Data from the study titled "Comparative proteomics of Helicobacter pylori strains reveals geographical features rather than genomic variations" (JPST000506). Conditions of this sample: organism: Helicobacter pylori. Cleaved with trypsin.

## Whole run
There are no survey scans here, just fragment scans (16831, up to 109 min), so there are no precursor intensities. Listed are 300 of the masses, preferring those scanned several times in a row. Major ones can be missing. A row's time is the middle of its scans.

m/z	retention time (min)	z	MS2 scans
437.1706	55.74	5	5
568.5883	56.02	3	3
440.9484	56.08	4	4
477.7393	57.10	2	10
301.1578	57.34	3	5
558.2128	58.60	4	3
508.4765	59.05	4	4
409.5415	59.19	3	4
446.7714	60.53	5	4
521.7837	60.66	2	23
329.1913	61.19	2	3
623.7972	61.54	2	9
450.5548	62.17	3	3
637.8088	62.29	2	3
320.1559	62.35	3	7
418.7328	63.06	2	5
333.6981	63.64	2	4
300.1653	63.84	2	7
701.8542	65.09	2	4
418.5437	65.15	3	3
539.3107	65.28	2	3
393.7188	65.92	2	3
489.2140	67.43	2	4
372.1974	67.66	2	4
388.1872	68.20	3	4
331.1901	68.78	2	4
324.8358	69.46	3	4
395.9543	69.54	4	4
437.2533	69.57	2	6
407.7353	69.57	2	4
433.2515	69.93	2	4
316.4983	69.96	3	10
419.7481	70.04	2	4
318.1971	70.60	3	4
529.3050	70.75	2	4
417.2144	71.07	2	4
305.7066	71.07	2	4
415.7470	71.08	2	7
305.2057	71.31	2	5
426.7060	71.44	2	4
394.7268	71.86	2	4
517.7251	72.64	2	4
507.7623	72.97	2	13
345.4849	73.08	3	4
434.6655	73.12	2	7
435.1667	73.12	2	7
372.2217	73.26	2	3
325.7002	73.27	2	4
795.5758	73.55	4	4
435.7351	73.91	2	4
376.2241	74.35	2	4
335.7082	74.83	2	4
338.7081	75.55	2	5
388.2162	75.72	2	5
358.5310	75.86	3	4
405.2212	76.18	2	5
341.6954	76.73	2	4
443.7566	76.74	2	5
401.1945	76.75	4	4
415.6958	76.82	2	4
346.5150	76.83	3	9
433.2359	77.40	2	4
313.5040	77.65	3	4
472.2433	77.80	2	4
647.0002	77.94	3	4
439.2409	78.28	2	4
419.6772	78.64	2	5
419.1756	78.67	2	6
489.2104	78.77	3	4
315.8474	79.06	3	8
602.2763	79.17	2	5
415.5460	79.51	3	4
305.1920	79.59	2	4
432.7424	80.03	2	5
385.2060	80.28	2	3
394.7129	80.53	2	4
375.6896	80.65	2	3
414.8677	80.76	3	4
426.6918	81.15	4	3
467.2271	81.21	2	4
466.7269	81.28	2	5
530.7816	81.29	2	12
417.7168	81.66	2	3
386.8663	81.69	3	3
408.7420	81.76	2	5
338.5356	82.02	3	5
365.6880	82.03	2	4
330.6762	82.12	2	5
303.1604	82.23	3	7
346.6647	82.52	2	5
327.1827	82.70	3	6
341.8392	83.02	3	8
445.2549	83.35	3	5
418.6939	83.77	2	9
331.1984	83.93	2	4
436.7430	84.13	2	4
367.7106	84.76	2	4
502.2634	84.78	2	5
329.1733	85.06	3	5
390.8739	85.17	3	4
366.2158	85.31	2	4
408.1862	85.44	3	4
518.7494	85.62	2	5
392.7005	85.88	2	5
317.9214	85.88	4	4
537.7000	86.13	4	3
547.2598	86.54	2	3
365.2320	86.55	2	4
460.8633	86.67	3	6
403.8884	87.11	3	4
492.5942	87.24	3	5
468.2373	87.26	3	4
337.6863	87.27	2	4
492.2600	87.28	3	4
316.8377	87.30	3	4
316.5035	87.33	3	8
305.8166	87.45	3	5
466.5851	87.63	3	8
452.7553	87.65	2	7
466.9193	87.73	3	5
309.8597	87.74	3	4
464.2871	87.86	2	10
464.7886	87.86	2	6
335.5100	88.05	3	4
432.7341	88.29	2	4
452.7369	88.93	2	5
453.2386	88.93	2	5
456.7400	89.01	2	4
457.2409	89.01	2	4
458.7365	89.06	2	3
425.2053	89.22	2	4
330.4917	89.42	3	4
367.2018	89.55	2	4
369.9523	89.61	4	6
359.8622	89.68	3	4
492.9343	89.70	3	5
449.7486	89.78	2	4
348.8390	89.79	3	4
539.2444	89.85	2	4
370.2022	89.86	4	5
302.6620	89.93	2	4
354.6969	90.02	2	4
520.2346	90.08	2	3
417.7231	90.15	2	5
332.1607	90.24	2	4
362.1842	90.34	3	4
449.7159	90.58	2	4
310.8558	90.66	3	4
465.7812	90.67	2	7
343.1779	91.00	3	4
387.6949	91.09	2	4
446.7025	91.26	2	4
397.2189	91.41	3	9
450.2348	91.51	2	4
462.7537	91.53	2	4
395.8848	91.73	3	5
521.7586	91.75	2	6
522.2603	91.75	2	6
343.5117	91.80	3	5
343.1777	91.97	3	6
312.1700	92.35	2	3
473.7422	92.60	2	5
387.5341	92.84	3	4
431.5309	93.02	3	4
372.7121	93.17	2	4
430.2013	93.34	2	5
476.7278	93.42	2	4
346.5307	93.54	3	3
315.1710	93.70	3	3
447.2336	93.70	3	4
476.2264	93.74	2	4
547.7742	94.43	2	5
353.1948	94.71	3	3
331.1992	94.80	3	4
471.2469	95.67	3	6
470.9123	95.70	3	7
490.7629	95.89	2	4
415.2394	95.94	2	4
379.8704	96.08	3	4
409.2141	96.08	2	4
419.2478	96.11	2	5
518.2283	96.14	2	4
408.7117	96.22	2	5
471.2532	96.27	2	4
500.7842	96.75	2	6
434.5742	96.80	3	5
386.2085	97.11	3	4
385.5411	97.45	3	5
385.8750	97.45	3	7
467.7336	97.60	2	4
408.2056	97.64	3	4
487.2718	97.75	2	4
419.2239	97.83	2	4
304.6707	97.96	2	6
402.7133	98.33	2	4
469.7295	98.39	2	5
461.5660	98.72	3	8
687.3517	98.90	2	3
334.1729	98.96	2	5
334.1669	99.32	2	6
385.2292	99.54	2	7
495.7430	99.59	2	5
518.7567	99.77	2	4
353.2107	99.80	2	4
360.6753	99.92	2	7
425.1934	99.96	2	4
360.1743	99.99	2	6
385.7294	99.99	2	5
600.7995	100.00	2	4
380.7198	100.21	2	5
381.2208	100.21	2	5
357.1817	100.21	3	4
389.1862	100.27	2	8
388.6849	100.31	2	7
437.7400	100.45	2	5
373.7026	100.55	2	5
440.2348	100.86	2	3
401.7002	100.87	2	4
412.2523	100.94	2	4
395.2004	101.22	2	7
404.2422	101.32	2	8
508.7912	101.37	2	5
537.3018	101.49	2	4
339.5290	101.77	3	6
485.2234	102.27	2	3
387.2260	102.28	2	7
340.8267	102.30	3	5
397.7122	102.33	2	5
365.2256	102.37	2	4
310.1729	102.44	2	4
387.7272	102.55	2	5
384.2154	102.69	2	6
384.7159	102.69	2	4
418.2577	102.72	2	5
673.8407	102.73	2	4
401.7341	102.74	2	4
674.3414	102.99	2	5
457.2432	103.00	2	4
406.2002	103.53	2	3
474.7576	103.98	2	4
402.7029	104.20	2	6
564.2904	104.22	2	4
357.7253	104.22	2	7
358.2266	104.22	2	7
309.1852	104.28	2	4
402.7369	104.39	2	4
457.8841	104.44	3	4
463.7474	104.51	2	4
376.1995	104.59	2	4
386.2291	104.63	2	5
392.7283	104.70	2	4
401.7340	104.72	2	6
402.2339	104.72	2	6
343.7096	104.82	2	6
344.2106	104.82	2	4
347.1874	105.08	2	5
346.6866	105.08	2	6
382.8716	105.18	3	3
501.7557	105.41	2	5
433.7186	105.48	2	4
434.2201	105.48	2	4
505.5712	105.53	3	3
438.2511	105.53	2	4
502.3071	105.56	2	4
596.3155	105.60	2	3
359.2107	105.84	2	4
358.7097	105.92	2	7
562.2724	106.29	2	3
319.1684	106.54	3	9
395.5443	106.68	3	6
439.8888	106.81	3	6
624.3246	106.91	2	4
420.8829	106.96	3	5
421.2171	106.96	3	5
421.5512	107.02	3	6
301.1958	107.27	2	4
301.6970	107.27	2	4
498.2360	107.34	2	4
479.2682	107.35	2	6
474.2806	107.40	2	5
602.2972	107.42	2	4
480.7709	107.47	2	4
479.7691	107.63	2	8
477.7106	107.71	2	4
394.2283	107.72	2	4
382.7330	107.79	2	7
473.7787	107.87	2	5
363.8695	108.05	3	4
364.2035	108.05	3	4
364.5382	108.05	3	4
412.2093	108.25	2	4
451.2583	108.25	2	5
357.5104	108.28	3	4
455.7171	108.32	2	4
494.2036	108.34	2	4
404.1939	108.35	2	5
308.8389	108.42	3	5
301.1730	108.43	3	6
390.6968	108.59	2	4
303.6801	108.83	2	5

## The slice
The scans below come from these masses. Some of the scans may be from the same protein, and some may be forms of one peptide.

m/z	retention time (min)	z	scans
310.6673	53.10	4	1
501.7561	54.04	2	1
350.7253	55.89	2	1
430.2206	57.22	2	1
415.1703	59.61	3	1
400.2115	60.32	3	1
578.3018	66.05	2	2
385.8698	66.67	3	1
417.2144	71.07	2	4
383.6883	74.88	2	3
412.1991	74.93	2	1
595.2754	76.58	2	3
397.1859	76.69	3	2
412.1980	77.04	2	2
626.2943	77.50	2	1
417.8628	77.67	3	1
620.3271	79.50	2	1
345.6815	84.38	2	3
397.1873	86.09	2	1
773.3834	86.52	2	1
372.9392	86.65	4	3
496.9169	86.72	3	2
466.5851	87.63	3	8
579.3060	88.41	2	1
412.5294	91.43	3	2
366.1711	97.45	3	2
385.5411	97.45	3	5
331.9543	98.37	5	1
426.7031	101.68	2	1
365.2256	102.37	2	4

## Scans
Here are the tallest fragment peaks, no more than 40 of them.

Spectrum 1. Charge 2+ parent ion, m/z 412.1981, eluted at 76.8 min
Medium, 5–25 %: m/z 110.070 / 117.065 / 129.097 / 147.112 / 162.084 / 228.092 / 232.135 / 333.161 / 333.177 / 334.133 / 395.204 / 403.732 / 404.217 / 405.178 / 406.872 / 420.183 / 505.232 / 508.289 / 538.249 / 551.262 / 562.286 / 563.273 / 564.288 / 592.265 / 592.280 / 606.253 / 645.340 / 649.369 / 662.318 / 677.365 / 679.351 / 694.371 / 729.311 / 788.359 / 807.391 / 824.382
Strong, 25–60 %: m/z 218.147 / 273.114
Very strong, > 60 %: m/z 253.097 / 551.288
Fragment ions:
147.112  y1
218.147  y2
333.177  y3
404.217  y4
551.288  y5
679.351  y6
273.114  b2
420.183  b3
606.253  b5
662.318  y6-NH3
117.065  a1
405.178  int FADA
Best candidate: [+57.0215]-SQFADAK
Certainty: 0.85

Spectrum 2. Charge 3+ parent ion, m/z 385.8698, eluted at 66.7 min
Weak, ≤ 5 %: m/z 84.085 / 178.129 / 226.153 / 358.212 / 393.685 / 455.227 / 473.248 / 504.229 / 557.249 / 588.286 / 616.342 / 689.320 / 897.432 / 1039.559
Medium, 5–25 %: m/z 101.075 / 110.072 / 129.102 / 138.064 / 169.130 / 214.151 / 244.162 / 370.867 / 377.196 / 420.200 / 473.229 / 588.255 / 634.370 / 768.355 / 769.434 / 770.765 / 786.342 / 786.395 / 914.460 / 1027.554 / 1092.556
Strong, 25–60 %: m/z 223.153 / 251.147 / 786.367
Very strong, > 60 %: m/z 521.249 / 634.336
Fragment ions:
244.162  y2
358.212  y3
473.229  y4
588.255  y5
689.320  y6
786.367  y7
393.685  y7 2+
914.460  y8
1027.554  y9
129.102  y1-H2O
226.153  y2-H2O
455.227  y4-H2O
768.355  y7-H2O
897.432  y8-NH3
214.151  a2
Best candidate: [+57.0215]-AIKPTDDNPK
Certainty: 0.80

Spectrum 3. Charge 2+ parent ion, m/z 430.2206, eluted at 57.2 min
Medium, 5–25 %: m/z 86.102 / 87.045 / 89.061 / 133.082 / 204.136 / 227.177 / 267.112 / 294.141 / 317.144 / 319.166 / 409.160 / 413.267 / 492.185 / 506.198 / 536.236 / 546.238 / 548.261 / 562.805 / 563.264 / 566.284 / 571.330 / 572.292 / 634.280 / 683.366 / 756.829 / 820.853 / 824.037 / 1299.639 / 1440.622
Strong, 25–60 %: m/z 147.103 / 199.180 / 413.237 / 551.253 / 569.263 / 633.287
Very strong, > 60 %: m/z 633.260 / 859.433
Fragment ions:
546.238  y4
633.260  y5
227.177  b2
566.284  b5
199.180  a2
859.433  p
Best candidate: LISHDM[+15.9949]K
Certainty: 0.80

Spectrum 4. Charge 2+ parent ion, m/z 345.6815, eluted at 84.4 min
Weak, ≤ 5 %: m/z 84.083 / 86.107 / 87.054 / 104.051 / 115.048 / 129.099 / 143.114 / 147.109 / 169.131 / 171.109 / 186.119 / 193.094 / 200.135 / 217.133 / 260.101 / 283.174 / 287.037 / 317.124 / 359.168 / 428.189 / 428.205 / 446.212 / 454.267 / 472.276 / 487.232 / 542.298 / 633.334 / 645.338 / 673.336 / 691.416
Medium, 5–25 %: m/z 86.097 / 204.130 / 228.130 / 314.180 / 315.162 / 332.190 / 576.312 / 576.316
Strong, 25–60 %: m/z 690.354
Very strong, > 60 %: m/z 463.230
Fragment ions:
147.109  y1
204.130  y2
332.190  y3
463.230  y4
576.316  y5
633.334  y6
115.048  b2
228.130  b3
359.168  b4
487.232  b5
314.180  y3-H2O
315.162  y3-NH3
446.212  y4-NH3
87.054  a2
200.135  a3
690.354  p
317.124  int MQG
86.097  Imm-L/I
104.051  Imm-M
Best candidate: GGLMQGK
Certainty: 0.99

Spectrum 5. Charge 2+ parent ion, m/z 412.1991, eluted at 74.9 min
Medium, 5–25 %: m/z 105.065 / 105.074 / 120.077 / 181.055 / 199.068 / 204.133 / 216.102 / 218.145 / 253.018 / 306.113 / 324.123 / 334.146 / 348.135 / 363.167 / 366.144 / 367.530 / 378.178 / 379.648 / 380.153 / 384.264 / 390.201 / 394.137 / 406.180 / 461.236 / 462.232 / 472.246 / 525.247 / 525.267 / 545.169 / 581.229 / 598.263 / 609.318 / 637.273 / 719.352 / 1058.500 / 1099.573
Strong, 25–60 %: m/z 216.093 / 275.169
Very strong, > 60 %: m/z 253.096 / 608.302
Fragment ions: none
Best candidate: not identified

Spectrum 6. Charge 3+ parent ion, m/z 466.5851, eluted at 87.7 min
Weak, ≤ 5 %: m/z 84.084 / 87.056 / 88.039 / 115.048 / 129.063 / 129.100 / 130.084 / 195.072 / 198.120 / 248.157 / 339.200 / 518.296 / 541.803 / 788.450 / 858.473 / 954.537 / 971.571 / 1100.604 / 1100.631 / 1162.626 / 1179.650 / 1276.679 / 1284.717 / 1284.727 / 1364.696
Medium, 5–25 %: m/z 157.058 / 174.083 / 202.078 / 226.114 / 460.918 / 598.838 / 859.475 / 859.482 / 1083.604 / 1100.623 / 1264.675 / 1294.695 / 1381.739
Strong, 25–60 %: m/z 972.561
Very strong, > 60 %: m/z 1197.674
Fragment ions:
248.157  y2
858.473  y8
971.571  y9
598.838  y11 2+
202.078  b2
129.100  y1-H2O
130.084  y1-NH3
954.537  y9-NH3
541.803  y10-NH3 2+
1179.650  y11-NH3
87.056  a1
174.083  a2
460.918  p-NH3 3+
Best candidate: NSPQLANRPTATK
Certainty: 0.90

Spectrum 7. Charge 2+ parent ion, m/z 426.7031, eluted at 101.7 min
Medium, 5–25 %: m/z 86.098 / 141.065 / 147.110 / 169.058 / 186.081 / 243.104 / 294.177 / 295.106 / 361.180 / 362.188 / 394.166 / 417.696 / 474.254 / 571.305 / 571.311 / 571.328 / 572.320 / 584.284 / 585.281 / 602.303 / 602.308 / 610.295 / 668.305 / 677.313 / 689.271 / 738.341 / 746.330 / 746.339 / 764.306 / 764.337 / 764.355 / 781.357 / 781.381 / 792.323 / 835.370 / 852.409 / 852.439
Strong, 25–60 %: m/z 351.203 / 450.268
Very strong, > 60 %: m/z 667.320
Fragment ions:
147.110  y1
294.177  y2
351.203  y3
450.268  y4
610.295  y5
667.320  y6
781.357  y7
243.104  b3
764.337  y7-NH3
169.058  b2-NH3
689.271  b7-NH3
417.696  p-H2O 2+
Best candidate: ANGC[+57.0215]VGFK
Certainty: 0.99

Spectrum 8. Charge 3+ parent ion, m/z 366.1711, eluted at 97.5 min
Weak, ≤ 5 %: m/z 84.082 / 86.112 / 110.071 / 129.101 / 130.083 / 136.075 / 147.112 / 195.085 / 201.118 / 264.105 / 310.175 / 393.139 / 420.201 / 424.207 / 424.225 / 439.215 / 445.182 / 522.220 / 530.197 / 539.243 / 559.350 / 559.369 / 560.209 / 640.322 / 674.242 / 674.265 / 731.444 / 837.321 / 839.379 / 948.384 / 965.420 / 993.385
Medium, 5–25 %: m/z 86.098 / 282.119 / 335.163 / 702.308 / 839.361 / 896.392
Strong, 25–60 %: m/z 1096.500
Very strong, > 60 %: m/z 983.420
Fragment ions:
147.112  y1
310.175  y2
539.243  y4
702.308  y5
839.361  y6
896.392  y7
983.420  y8
129.101  y1-H2O
522.220  y4-NH3
965.420  y8-H2O
1096.500  p
195.085  int GH
282.119  int SGH
393.139  int YDN
445.182  int SGHY
530.197  int HYDN
86.098  Imm-L/I
110.071  Imm-H
136.075  Imm-Y
Best candidate: ISGHYDNYK
Certainty: 0.99

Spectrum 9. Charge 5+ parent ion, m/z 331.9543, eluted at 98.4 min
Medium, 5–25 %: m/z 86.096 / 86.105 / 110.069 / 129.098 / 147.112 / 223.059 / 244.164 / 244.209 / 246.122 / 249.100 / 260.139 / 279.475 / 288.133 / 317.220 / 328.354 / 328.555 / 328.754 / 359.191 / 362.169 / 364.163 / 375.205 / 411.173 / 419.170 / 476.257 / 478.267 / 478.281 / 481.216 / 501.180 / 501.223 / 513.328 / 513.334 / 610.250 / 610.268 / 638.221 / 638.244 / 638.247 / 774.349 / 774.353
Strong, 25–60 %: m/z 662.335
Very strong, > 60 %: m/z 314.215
Fragment ions:
147.112  y1
364.163  y3
501.223  y4
774.349  y6
249.100  b2-H2O
501.180  b4-H2O
638.244  b5-H2O
328.354  p-H2O 5+
328.555  p-NH3 5+
86.096  Imm-L/I
110.069  Imm-H
328.754  p-NH3 5+ M+1
Best candidate: EHHDHIIC[+57.0215]LHC[+57.0215]GK
Certainty: 0.90

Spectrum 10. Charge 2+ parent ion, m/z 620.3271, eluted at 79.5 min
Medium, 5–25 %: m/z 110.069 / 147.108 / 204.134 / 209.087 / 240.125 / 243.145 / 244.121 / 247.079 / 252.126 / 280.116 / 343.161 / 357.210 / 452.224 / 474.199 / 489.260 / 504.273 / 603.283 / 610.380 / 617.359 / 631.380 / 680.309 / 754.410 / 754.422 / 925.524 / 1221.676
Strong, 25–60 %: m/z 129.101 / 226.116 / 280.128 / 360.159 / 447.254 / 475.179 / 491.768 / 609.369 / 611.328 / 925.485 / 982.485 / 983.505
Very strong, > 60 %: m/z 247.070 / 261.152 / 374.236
Fragment ions: none
Best candidate: no peptide assigned

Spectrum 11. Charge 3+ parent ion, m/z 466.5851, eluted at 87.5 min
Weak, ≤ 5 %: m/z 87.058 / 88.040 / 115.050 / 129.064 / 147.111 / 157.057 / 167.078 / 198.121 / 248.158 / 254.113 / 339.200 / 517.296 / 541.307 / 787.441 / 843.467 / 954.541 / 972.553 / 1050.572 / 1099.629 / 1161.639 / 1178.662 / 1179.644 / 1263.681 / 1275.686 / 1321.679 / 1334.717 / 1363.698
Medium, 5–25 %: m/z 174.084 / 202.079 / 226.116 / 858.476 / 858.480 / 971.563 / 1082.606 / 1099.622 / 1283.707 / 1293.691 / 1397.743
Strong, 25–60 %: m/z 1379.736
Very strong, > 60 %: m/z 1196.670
The same precursor as scan 6 and at about the same time. Recurring here: that scan's b2, y2, y8 and y9.
Fragment ions:
147.111  y1
248.158  y2
517.296  y5
787.441  y7
858.480  y8
971.563  y9
1099.622  y10
1196.670  y11
1283.707  y12
202.079  b2
954.541  y9-NH3
1082.606  y10-NH3
541.307  y10-H2O 2+
1178.662  y11-H2O
1179.644  y11-NH3
174.084  a2
1397.743  p
226.116  int PQ
339.200  int PQL
Best candidate: NSPQLANRPTATK
Certainty: 0.99

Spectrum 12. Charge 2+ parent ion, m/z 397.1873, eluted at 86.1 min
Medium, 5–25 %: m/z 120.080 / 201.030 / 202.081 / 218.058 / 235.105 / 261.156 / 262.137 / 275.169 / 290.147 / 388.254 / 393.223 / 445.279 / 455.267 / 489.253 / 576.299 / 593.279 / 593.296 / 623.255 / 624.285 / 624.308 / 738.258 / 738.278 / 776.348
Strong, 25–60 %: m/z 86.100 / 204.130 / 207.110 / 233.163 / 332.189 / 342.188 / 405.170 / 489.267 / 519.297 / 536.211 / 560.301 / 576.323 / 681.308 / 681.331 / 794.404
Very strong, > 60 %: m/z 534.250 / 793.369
Fragment ions:
204.130  y1
261.156  y2
332.189  y3
445.279  y4
576.323  y5
218.058  b2
793.369  p
Best candidate: GC[+57.0215]MIAGK[+57.0215]
Certainty: 0.35
Lower-ranked matches: GC[+57.0215]M[+57.0215]IAGK 0.05

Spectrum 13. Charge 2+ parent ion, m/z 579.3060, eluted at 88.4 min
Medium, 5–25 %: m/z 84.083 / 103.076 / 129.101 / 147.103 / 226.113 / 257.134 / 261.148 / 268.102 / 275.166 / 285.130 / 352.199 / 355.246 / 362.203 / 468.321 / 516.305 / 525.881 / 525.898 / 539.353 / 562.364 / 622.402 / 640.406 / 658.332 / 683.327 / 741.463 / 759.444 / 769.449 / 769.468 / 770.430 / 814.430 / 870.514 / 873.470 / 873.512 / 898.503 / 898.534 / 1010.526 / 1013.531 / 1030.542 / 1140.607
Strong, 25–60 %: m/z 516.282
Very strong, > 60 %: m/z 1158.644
Fragment ions:
275.166  y2
362.203  y3
759.444  y7
873.470  y8
1010.526  y9
285.130  b2
683.327  b6
129.101  y1-H2O
257.134  a2
Best candidate: FHNQGVISQK
Certainty: 0.99

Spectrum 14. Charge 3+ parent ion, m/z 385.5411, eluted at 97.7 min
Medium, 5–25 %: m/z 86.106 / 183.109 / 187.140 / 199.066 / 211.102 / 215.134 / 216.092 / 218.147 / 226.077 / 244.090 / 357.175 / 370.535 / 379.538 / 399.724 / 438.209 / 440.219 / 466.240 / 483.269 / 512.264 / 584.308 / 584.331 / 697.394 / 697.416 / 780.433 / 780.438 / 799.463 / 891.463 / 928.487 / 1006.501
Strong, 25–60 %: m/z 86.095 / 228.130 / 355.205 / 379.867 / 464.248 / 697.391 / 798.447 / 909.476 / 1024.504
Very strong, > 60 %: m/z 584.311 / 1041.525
Fragment ions:
218.147  y2
355.205  y3
483.269  y4
584.311  y5
697.394  y6
798.447  y7
399.724  y7 2+
464.248  y8 2+
1041.525  y9
228.130  b2
357.175  b3
466.240  y4-NH3
780.438  y7-H2O
909.476  y8-H2O
1024.504  y9-NH3
512.264  y9-H2O 2+
211.102  b2-NH3
440.219  b4-H2O
379.538  p-H2O 3+
379.867  p-NH3 3+
244.090  int NE
438.209  int TQHA
86.095  Imm-L/I
Best candidate: LNETLTQHAK
Certainty: 0.99

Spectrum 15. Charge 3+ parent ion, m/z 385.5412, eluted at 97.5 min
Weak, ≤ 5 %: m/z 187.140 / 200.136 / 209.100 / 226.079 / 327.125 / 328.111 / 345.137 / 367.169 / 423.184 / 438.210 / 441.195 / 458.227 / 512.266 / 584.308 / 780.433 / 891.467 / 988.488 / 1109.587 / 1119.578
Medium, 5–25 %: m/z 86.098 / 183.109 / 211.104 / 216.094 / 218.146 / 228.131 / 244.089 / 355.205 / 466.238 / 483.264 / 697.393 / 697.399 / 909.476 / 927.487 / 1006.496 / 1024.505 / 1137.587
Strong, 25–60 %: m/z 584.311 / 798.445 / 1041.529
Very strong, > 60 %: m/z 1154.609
The same precursor as scan 14 and at about the same time. Recurring here: scan 14's b2, y2, y3, y4, y5, y6, y7 and y9.
Fragment ions:
218.146  y2
355.205  y3
483.264  y4
584.311  y5
697.399  y6
798.445  y7
927.487  y8
1041.529  y9
228.131  b2
458.227  b4
466.238  y4-NH3
780.433  y7-H2O
909.476  y8-H2O
1024.505  y9-NH3
512.266  y9-H2O 2+
211.104  b2-NH3
441.195  b4-NH3
200.136  a2
1154.609  p
226.079  int NE-H2O
244.089  int NE
327.125  int NET-H2O
345.137  int NET
367.169  int TQH
438.210  int TQHA
86.098  Imm-L/I
Best candidate: LNETLTQHAK
Certainty: 0.99

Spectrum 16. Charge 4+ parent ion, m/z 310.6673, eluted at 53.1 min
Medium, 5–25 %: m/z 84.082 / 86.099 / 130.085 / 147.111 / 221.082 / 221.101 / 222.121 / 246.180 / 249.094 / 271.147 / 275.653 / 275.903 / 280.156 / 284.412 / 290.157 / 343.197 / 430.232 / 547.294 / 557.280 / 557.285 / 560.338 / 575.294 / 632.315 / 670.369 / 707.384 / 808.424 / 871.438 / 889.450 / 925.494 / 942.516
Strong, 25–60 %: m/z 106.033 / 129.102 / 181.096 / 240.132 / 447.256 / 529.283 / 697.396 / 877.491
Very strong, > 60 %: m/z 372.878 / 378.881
Fragment ions:
147.111  y1
246.180  y2
447.256  y4
560.338  y5
697.396  y6
925.494  y8
129.102  y1-H2O
130.085  y1-NH3
343.197  y3-NH3
430.232  y4-NH3
84.082  Imm-K-NH3
Best candidate: [+57.0215]-EKPMHISNVK
Certainty: 0.45
Lower-ranked matches: EKPMH[+57.0215]ISNVK 0.10; EKPM[+57.0215]HISNVK 0.10; EK[+57.0215]PMHISNVK 0.05

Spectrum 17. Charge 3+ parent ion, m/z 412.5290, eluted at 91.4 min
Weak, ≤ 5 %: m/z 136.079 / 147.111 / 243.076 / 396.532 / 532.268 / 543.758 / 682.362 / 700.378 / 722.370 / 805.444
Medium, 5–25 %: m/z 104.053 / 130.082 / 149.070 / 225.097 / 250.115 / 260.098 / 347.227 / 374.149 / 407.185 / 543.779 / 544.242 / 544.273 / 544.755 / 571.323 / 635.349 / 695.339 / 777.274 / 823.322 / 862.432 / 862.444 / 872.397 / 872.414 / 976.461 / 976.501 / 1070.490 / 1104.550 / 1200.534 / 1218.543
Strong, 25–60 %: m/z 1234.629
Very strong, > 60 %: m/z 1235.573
Fragment ions:
147.111  y1
347.227  y3
571.323  y5
862.444  y7
976.501  y8
1104.550  y9
374.149  b3
682.362  y6-NH3
543.779  y9-H2O 2+
544.273  y9-NH3 2+
243.076  b2-NH3
104.053  Imm-M
Best candidate: MQNYQSHSIK
Certainty: 0.99

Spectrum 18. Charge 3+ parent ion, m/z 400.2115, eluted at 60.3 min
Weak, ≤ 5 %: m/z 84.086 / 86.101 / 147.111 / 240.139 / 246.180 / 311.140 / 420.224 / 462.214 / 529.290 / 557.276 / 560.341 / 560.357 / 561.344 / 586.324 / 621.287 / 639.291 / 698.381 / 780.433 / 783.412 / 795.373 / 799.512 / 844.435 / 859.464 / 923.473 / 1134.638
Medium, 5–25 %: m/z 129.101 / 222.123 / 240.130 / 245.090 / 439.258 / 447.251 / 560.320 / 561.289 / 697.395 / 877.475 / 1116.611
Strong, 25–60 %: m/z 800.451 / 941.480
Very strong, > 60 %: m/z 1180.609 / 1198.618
Fragment ions:
147.111  y1
246.180  y2
447.251  y4
560.341  y5
697.395  y6
844.435  y7
941.480  y8
639.291  b5
129.101  y1-H2O
780.433  y7-CH4SO
923.473  y8-H2O
240.130  b2-H2O
621.287  b5-H2O
311.140  b5-H2O 2+
1198.618  p
Best candidate: EKPM[+15.9949]HISNVK
Certainty: 0.99

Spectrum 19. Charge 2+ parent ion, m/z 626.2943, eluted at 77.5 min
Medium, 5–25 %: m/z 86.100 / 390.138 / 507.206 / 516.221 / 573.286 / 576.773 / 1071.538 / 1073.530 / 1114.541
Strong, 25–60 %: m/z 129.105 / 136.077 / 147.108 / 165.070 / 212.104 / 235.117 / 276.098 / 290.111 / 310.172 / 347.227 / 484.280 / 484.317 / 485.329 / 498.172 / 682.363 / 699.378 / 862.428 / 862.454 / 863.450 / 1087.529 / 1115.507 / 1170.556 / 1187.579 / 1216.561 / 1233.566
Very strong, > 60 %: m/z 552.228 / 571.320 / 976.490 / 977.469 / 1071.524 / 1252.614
Against scan 17, this peptide measures about 16.01 Da heavier. Shared peaks include that scan's y3, y5, y7 and y8.
Fragment ions:
347.227  y3
484.280  y4
571.320  y5
699.378  y6
862.454  y7
976.490  y8
276.098  b2
390.138  b3
682.363  y6-NH3
1087.529  y9-NH3
212.104  b2-CH4SO
516.221  int YQSH
136.077  Imm-Y
Best candidate: M[+15.9949]QNYQSHSIK
Certainty: 0.90

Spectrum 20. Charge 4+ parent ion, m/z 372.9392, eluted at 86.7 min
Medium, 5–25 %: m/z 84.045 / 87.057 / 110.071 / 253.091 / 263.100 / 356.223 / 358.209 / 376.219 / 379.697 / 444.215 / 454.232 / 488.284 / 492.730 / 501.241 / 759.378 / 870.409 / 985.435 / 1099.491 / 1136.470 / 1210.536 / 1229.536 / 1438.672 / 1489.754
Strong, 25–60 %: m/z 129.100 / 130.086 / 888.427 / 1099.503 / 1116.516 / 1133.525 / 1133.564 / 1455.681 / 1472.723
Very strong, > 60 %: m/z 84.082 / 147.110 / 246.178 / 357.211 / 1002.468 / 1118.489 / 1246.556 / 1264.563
Fragment ions:
147.110  y1
246.178  y2
488.284  y4
379.697  b6 2+
444.215  b7 2+
501.241  b8 2+
129.100  y1-H2O
130.086  y1-NH3
357.211  y3-NH3
870.409  b7-NH3
492.730  b8-NH3 2+
84.045  Imm-E-H2O
87.057  Imm-N
110.071  Imm-H
Best candidate: KYTIHDENNQVK
Certainty: 0.85

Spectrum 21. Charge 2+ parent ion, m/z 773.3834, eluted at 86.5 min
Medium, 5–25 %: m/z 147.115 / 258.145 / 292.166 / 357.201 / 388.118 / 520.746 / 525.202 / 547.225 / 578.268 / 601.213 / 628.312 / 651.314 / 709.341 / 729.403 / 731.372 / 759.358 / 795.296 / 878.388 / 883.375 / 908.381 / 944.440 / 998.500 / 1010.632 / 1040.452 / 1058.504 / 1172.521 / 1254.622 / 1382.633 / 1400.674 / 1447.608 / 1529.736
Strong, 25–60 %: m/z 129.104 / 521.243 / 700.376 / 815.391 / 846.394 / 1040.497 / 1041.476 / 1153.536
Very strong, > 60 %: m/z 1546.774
Fragment ions:
147.115  y1
731.372  y6
846.394  y7
520.746  y8 2+
1254.622  y10
709.341  y11 2+
292.166  b2
700.376  b5
815.391  b6
944.440  b7
1058.504  b8
1172.521  b9
129.104  y1-H2O
1040.497  b8-H2O
1041.476  b8-NH3
521.243  b8-NH3 2+
578.268  b9-NH3 2+
1382.633  b11-NH3
Best candidate: KYTIH[+57.0215]DENNQVK
Certainty: 0.75

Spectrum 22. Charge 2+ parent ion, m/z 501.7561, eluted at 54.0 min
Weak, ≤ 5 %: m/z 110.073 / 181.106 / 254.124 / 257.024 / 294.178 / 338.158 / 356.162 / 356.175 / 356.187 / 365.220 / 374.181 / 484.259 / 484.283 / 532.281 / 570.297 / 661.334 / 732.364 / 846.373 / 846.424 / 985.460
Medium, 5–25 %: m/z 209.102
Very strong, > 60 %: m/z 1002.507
Fragment ions:
532.281  y6
661.334  y7
732.364  y8
570.297  b5
254.124  b2-NH3
1002.507  p
Best candidate: NRAEVSGGGR
Certainty: 0.90

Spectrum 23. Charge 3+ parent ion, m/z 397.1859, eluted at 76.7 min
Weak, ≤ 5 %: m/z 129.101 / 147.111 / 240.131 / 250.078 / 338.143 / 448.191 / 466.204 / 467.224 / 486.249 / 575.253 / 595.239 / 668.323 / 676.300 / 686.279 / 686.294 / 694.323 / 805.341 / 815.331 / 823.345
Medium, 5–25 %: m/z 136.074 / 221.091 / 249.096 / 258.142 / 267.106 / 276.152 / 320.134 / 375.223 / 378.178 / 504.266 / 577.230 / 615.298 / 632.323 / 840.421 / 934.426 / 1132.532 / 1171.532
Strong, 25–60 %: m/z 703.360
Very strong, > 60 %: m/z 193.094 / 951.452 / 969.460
Fragment ions:
147.111  y1
276.152  y2
375.223  y3
504.266  y4
632.323  y5
703.360  y6
840.421  y7
969.460  y8
1132.532  y9
378.178  y9 3+
221.091  b2
686.294  b6
815.331  b7
129.101  y1-H2O
258.142  y2-H2O
486.249  y4-H2O
615.298  y5-NH3
951.452  y8-H2O
193.094  a2
249.096  int EH-H2O
267.106  int EH
320.134  int EHA-H2O
338.143  int EHA
466.204  int EHAQ
136.074  Imm-Y
Best candidate: GYEHAQEVEK
Certainty: 0.99

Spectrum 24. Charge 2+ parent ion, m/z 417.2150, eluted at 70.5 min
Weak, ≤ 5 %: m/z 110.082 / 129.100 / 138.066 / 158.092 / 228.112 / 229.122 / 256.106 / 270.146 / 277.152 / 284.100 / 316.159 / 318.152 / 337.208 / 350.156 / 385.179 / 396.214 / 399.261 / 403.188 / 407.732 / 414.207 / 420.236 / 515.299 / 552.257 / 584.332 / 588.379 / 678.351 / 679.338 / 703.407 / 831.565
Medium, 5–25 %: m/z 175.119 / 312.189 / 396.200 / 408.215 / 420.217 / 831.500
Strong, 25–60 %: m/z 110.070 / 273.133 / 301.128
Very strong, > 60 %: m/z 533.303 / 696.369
Fragment ions:
175.119  y1
420.217  y4
533.303  y5
696.369  y6
301.128  b2
414.207  b3
158.092  y1-NH3
316.159  y3-NH3
403.188  y4-NH3
515.299  y5-H2O
678.351  y6-H2O
679.338  y6-NH3
396.200  b3-H2O
273.133  a2
408.215  p-H2O 2+
277.152  int YL
110.070  Imm-H
Best candidate: HYLSSAR
Certainty: 0.98

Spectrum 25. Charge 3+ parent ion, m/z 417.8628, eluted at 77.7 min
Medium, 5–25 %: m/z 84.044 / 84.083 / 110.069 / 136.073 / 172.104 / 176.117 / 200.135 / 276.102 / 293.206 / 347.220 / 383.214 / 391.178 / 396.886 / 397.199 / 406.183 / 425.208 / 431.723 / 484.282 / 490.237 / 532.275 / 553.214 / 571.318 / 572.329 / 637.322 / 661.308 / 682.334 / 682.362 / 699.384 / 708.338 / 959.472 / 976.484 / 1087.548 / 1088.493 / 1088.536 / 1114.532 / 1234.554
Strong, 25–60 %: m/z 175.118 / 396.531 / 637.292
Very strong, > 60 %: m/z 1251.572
The same neutral mass as scan 19, at another charge and at about the same time. Recurring here: that scan's b2, y4, y5, y6 and y8.
Fragment ions:
484.282  y4
571.318  y5
699.384  y6
431.723  y7 2+
976.484  y8
276.102  b2
553.214  b4
682.362  y6-NH3
959.472  y8-NH3
396.531  p-CH4SO 3+
1251.572  p
84.044  Imm-Q-NH3
110.069  Imm-H
Best candidate: M[+15.9949]QNYQSHSIK
Certainty: 0.99

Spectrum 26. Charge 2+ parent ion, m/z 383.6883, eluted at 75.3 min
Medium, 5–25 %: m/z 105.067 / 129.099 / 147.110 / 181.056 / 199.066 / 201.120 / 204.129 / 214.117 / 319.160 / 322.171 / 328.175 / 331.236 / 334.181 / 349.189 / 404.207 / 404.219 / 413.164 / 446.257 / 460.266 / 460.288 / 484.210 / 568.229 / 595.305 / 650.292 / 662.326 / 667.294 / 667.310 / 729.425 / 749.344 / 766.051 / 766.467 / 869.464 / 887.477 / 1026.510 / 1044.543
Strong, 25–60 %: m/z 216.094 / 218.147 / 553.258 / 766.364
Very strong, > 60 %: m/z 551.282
Against scan 1, this peptide measures about 57.02 Da lighter. The peaks in common include that scan's y1, y2, y4 and y5. Moved by the same mass: that scan's b2 to 216.094.
Fragment ions:
147.110  y1
218.147  y2
404.219  y4
551.282  y5
216.094  b2
129.099  y1-H2O
201.120  y2-NH3
662.326  y6-NH3
199.066  b2-NH3
766.364  p
Best candidate: SQFADAK
Certainty: 0.95

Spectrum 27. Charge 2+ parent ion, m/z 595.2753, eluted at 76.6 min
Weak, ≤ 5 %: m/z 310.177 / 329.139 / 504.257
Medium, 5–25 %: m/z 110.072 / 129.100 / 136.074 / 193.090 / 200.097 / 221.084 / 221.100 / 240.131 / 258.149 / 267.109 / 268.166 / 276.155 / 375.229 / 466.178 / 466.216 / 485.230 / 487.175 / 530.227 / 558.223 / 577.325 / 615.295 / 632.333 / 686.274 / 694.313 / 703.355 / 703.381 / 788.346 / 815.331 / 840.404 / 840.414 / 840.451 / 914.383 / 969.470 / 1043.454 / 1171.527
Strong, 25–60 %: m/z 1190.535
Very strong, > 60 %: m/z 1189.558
The same neutral mass as scan 23, in a different charge state and at about the same time. The peaks in common include scan 23's b7, y2, y3, y4, y5, y6, y7 and y8.
Fragment ions:
276.155  y2
375.229  y3
504.257  y4
632.333  y5
703.355  y6
840.414  y7
969.470  y8
485.230  y8 2+
558.223  b5
686.274  b6
815.331  b7
914.383  b8
1043.454  b9
258.149  y2-H2O
615.295  y5-NH3
110.072  Imm-H
136.074  Imm-Y
Best candidate: GYEHAQEVEK
Certainty: 0.99

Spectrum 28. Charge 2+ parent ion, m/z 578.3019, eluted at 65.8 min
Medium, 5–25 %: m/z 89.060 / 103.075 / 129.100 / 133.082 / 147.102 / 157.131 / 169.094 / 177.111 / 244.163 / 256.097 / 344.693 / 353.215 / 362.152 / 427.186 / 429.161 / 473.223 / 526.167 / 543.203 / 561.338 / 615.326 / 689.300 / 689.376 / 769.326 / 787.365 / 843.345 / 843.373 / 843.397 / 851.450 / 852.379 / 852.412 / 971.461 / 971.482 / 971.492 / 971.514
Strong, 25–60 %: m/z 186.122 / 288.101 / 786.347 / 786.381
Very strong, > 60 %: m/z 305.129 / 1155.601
Fragment ions:
244.163  y2
689.300  y6
786.347  y7
971.482  y8
769.326  y7-NH3
353.215  b3-NH3
157.131  a2
1155.601  p
Best candidate: AIK[+57.0215]PTDDNPK
Certainty: 0.20
Lower-ranked matches: AIKPTDD[+57.0215]NPK 0.05; AIKPTD[+57.0215]DNPK 0.05

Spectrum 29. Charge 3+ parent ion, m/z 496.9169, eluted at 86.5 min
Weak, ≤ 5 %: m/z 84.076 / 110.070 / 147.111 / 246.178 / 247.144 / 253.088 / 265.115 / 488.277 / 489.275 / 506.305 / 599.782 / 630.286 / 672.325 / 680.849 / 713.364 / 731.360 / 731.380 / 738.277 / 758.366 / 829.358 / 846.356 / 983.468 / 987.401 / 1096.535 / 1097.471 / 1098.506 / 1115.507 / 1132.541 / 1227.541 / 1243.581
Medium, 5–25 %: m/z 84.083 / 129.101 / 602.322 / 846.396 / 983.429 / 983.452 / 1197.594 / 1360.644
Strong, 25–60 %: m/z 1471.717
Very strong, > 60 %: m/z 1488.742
The same neutral mass as scan 20, at another charge and at about the same time. Recurring here: that scan's y1, y2 and y4.
Fragment ions:
147.111  y1
246.178  y2
488.277  y4
602.322  y5
731.360  y6
846.396  y7
983.452  y8
1096.535  y9
1197.594  y10
1360.644  y11
506.305  b4
1115.507  b9
1243.581  b10
129.101  y1-H2O
713.364  y6-H2O
829.358  y7-NH3
672.325  y11-NH3 2+
489.275  b4-NH3
1098.506  b9-NH3
1488.742  p
110.070  Imm-H
Best candidate: KYTIHDENNQVK
Certainty: 0.98

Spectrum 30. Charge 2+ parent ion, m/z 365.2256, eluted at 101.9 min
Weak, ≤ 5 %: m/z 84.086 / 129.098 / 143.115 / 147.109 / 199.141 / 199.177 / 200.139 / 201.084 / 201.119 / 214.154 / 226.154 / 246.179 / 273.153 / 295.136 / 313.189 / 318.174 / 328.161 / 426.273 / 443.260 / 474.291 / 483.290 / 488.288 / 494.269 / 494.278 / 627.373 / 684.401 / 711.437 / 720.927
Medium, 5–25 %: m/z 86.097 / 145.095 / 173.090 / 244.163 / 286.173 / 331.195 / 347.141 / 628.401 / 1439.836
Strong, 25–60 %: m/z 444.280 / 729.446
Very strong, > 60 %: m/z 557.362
Fragment ions:
147.109  y1
244.163  y2
331.195  y3
444.280  y4
557.362  y5
628.401  y6
173.090  b2
286.173  b3
226.154  y2-H2O
313.189  y3-H2O
426.273  y4-H2O
145.095  a2
729.446  p
86.097  Imm-L/I
Best candidate: TAIISPK
Certainty: 0.99

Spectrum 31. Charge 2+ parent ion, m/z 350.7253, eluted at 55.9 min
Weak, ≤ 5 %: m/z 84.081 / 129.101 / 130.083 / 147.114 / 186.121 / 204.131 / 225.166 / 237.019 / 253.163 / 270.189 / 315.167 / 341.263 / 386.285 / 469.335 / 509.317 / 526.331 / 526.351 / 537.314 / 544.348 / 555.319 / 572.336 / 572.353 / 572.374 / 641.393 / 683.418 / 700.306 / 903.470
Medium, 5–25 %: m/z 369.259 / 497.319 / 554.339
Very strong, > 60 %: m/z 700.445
Fragment ions: none
Best candidate: no reliable match

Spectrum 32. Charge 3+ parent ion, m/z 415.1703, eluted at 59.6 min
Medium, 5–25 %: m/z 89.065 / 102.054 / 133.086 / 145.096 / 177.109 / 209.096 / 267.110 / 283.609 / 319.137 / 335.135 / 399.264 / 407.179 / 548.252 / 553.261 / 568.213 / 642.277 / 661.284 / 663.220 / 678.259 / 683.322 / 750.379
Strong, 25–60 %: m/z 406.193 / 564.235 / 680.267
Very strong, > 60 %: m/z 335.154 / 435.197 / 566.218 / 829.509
Fragment ions:
335.154  y2
406.193  y3
566.218  y4
283.609  y4 2+
680.267  y5
435.197  b4
564.235  b5
209.096  b4-H2O 2+
102.054  Imm-E
Best candidate: HAPEENC[+57.0215]AC[+57.0215]R
Certainty: 0.90

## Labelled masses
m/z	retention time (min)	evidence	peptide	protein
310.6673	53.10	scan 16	[+57.0215]-EKPMHISNVK (only a guess)	rplX, if the peptide is right
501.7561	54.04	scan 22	NRAEVSGGGR	rplD
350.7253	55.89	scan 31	unlabelled	-
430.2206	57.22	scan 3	LISHDM[+15.9949]K (uncertain)	fur, if the peptide is right
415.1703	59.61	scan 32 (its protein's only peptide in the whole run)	HAPEENC[+57.0215]AC[+57.0215]R	D,D-heptose 1,7-bisphosphate phosphatase (A0AB36S0G6) (rests on one peptide)
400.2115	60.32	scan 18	EKPM[+15.9949]HISNVK	rplX
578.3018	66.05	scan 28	AIK[+57.0215]PTDDNPK (only a guess)	rplX, if the peptide is right
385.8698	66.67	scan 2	[+57.0215]-AIKPTDDNPK (uncertain)	rplX, if the peptide is right
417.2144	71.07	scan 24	HYLSSAR	rplD
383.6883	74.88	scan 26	SQFADAK	rplJ
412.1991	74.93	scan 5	unlabelled	-
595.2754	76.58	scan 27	GYEHAQEVEK	a variant or close relative of NAD(P)H-dependent oxidoreductase (A0A5M8VN75)
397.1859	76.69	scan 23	GYEHAQEVEK	a variant or close relative of NAD(P)H-dependent oxidoreductase (A0A5M8VN75)
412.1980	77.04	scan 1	[+57.0215]-SQFADAK	rplJ
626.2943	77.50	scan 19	M[+15.9949]QNYQSHSIK	gyrB
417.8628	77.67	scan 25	M[+15.9949]QNYQSHSIK	gyrB
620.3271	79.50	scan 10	unlabelled	-
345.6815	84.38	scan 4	GGLMQGK	NAD(P)H-dependent oxidoreductase (A0A5M8VN75)
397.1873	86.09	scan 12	GC[+57.0215]MIAGK[+57.0215] (only a guess)	lpxA, if the peptide is right
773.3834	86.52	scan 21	KYTIH[+57.0215]DENNQVK (uncertain)	rpsQ, if the peptide is right
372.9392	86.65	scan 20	KYTIHDENNQVK	rpsQ
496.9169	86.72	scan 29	KYTIHDENNQVK	rpsQ
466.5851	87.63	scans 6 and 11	NSPQLANRPTATK	a variant or close relative of alpB
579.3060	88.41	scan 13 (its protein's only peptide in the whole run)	FHNQGVISQK	Outer membrane protein (A0A1Q9JC72) (rests on one peptide)
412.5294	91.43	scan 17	MQNYQSHSIK	gyrB
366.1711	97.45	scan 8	ISGHYDNYK	thrS
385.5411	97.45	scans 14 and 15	LNETLTQHAK	a variant or close relative of NAD(P)H-dependent oxidoreductase (A0A5M8VN75)
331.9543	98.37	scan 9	EHHDHIIC[+57.0215]LHC[+57.0215]GK	fur
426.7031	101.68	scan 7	ANGC[+57.0215]VGFK	glcD
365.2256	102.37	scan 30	TAIISPK	lpxA

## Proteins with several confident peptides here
- Scans 4, 14, 15, 23 and 27: 3 peptides of NAD(P)H-dependent oxidoreductase (F7218_07480, A0A5M8VN75) or of its close relatives.
- Scans 22 and 24: 2 peptides of Large ribosomal subunit protein uL4 (rplD, P56032). These scans cover residues 37-43 and 51-60 of its 215 residues.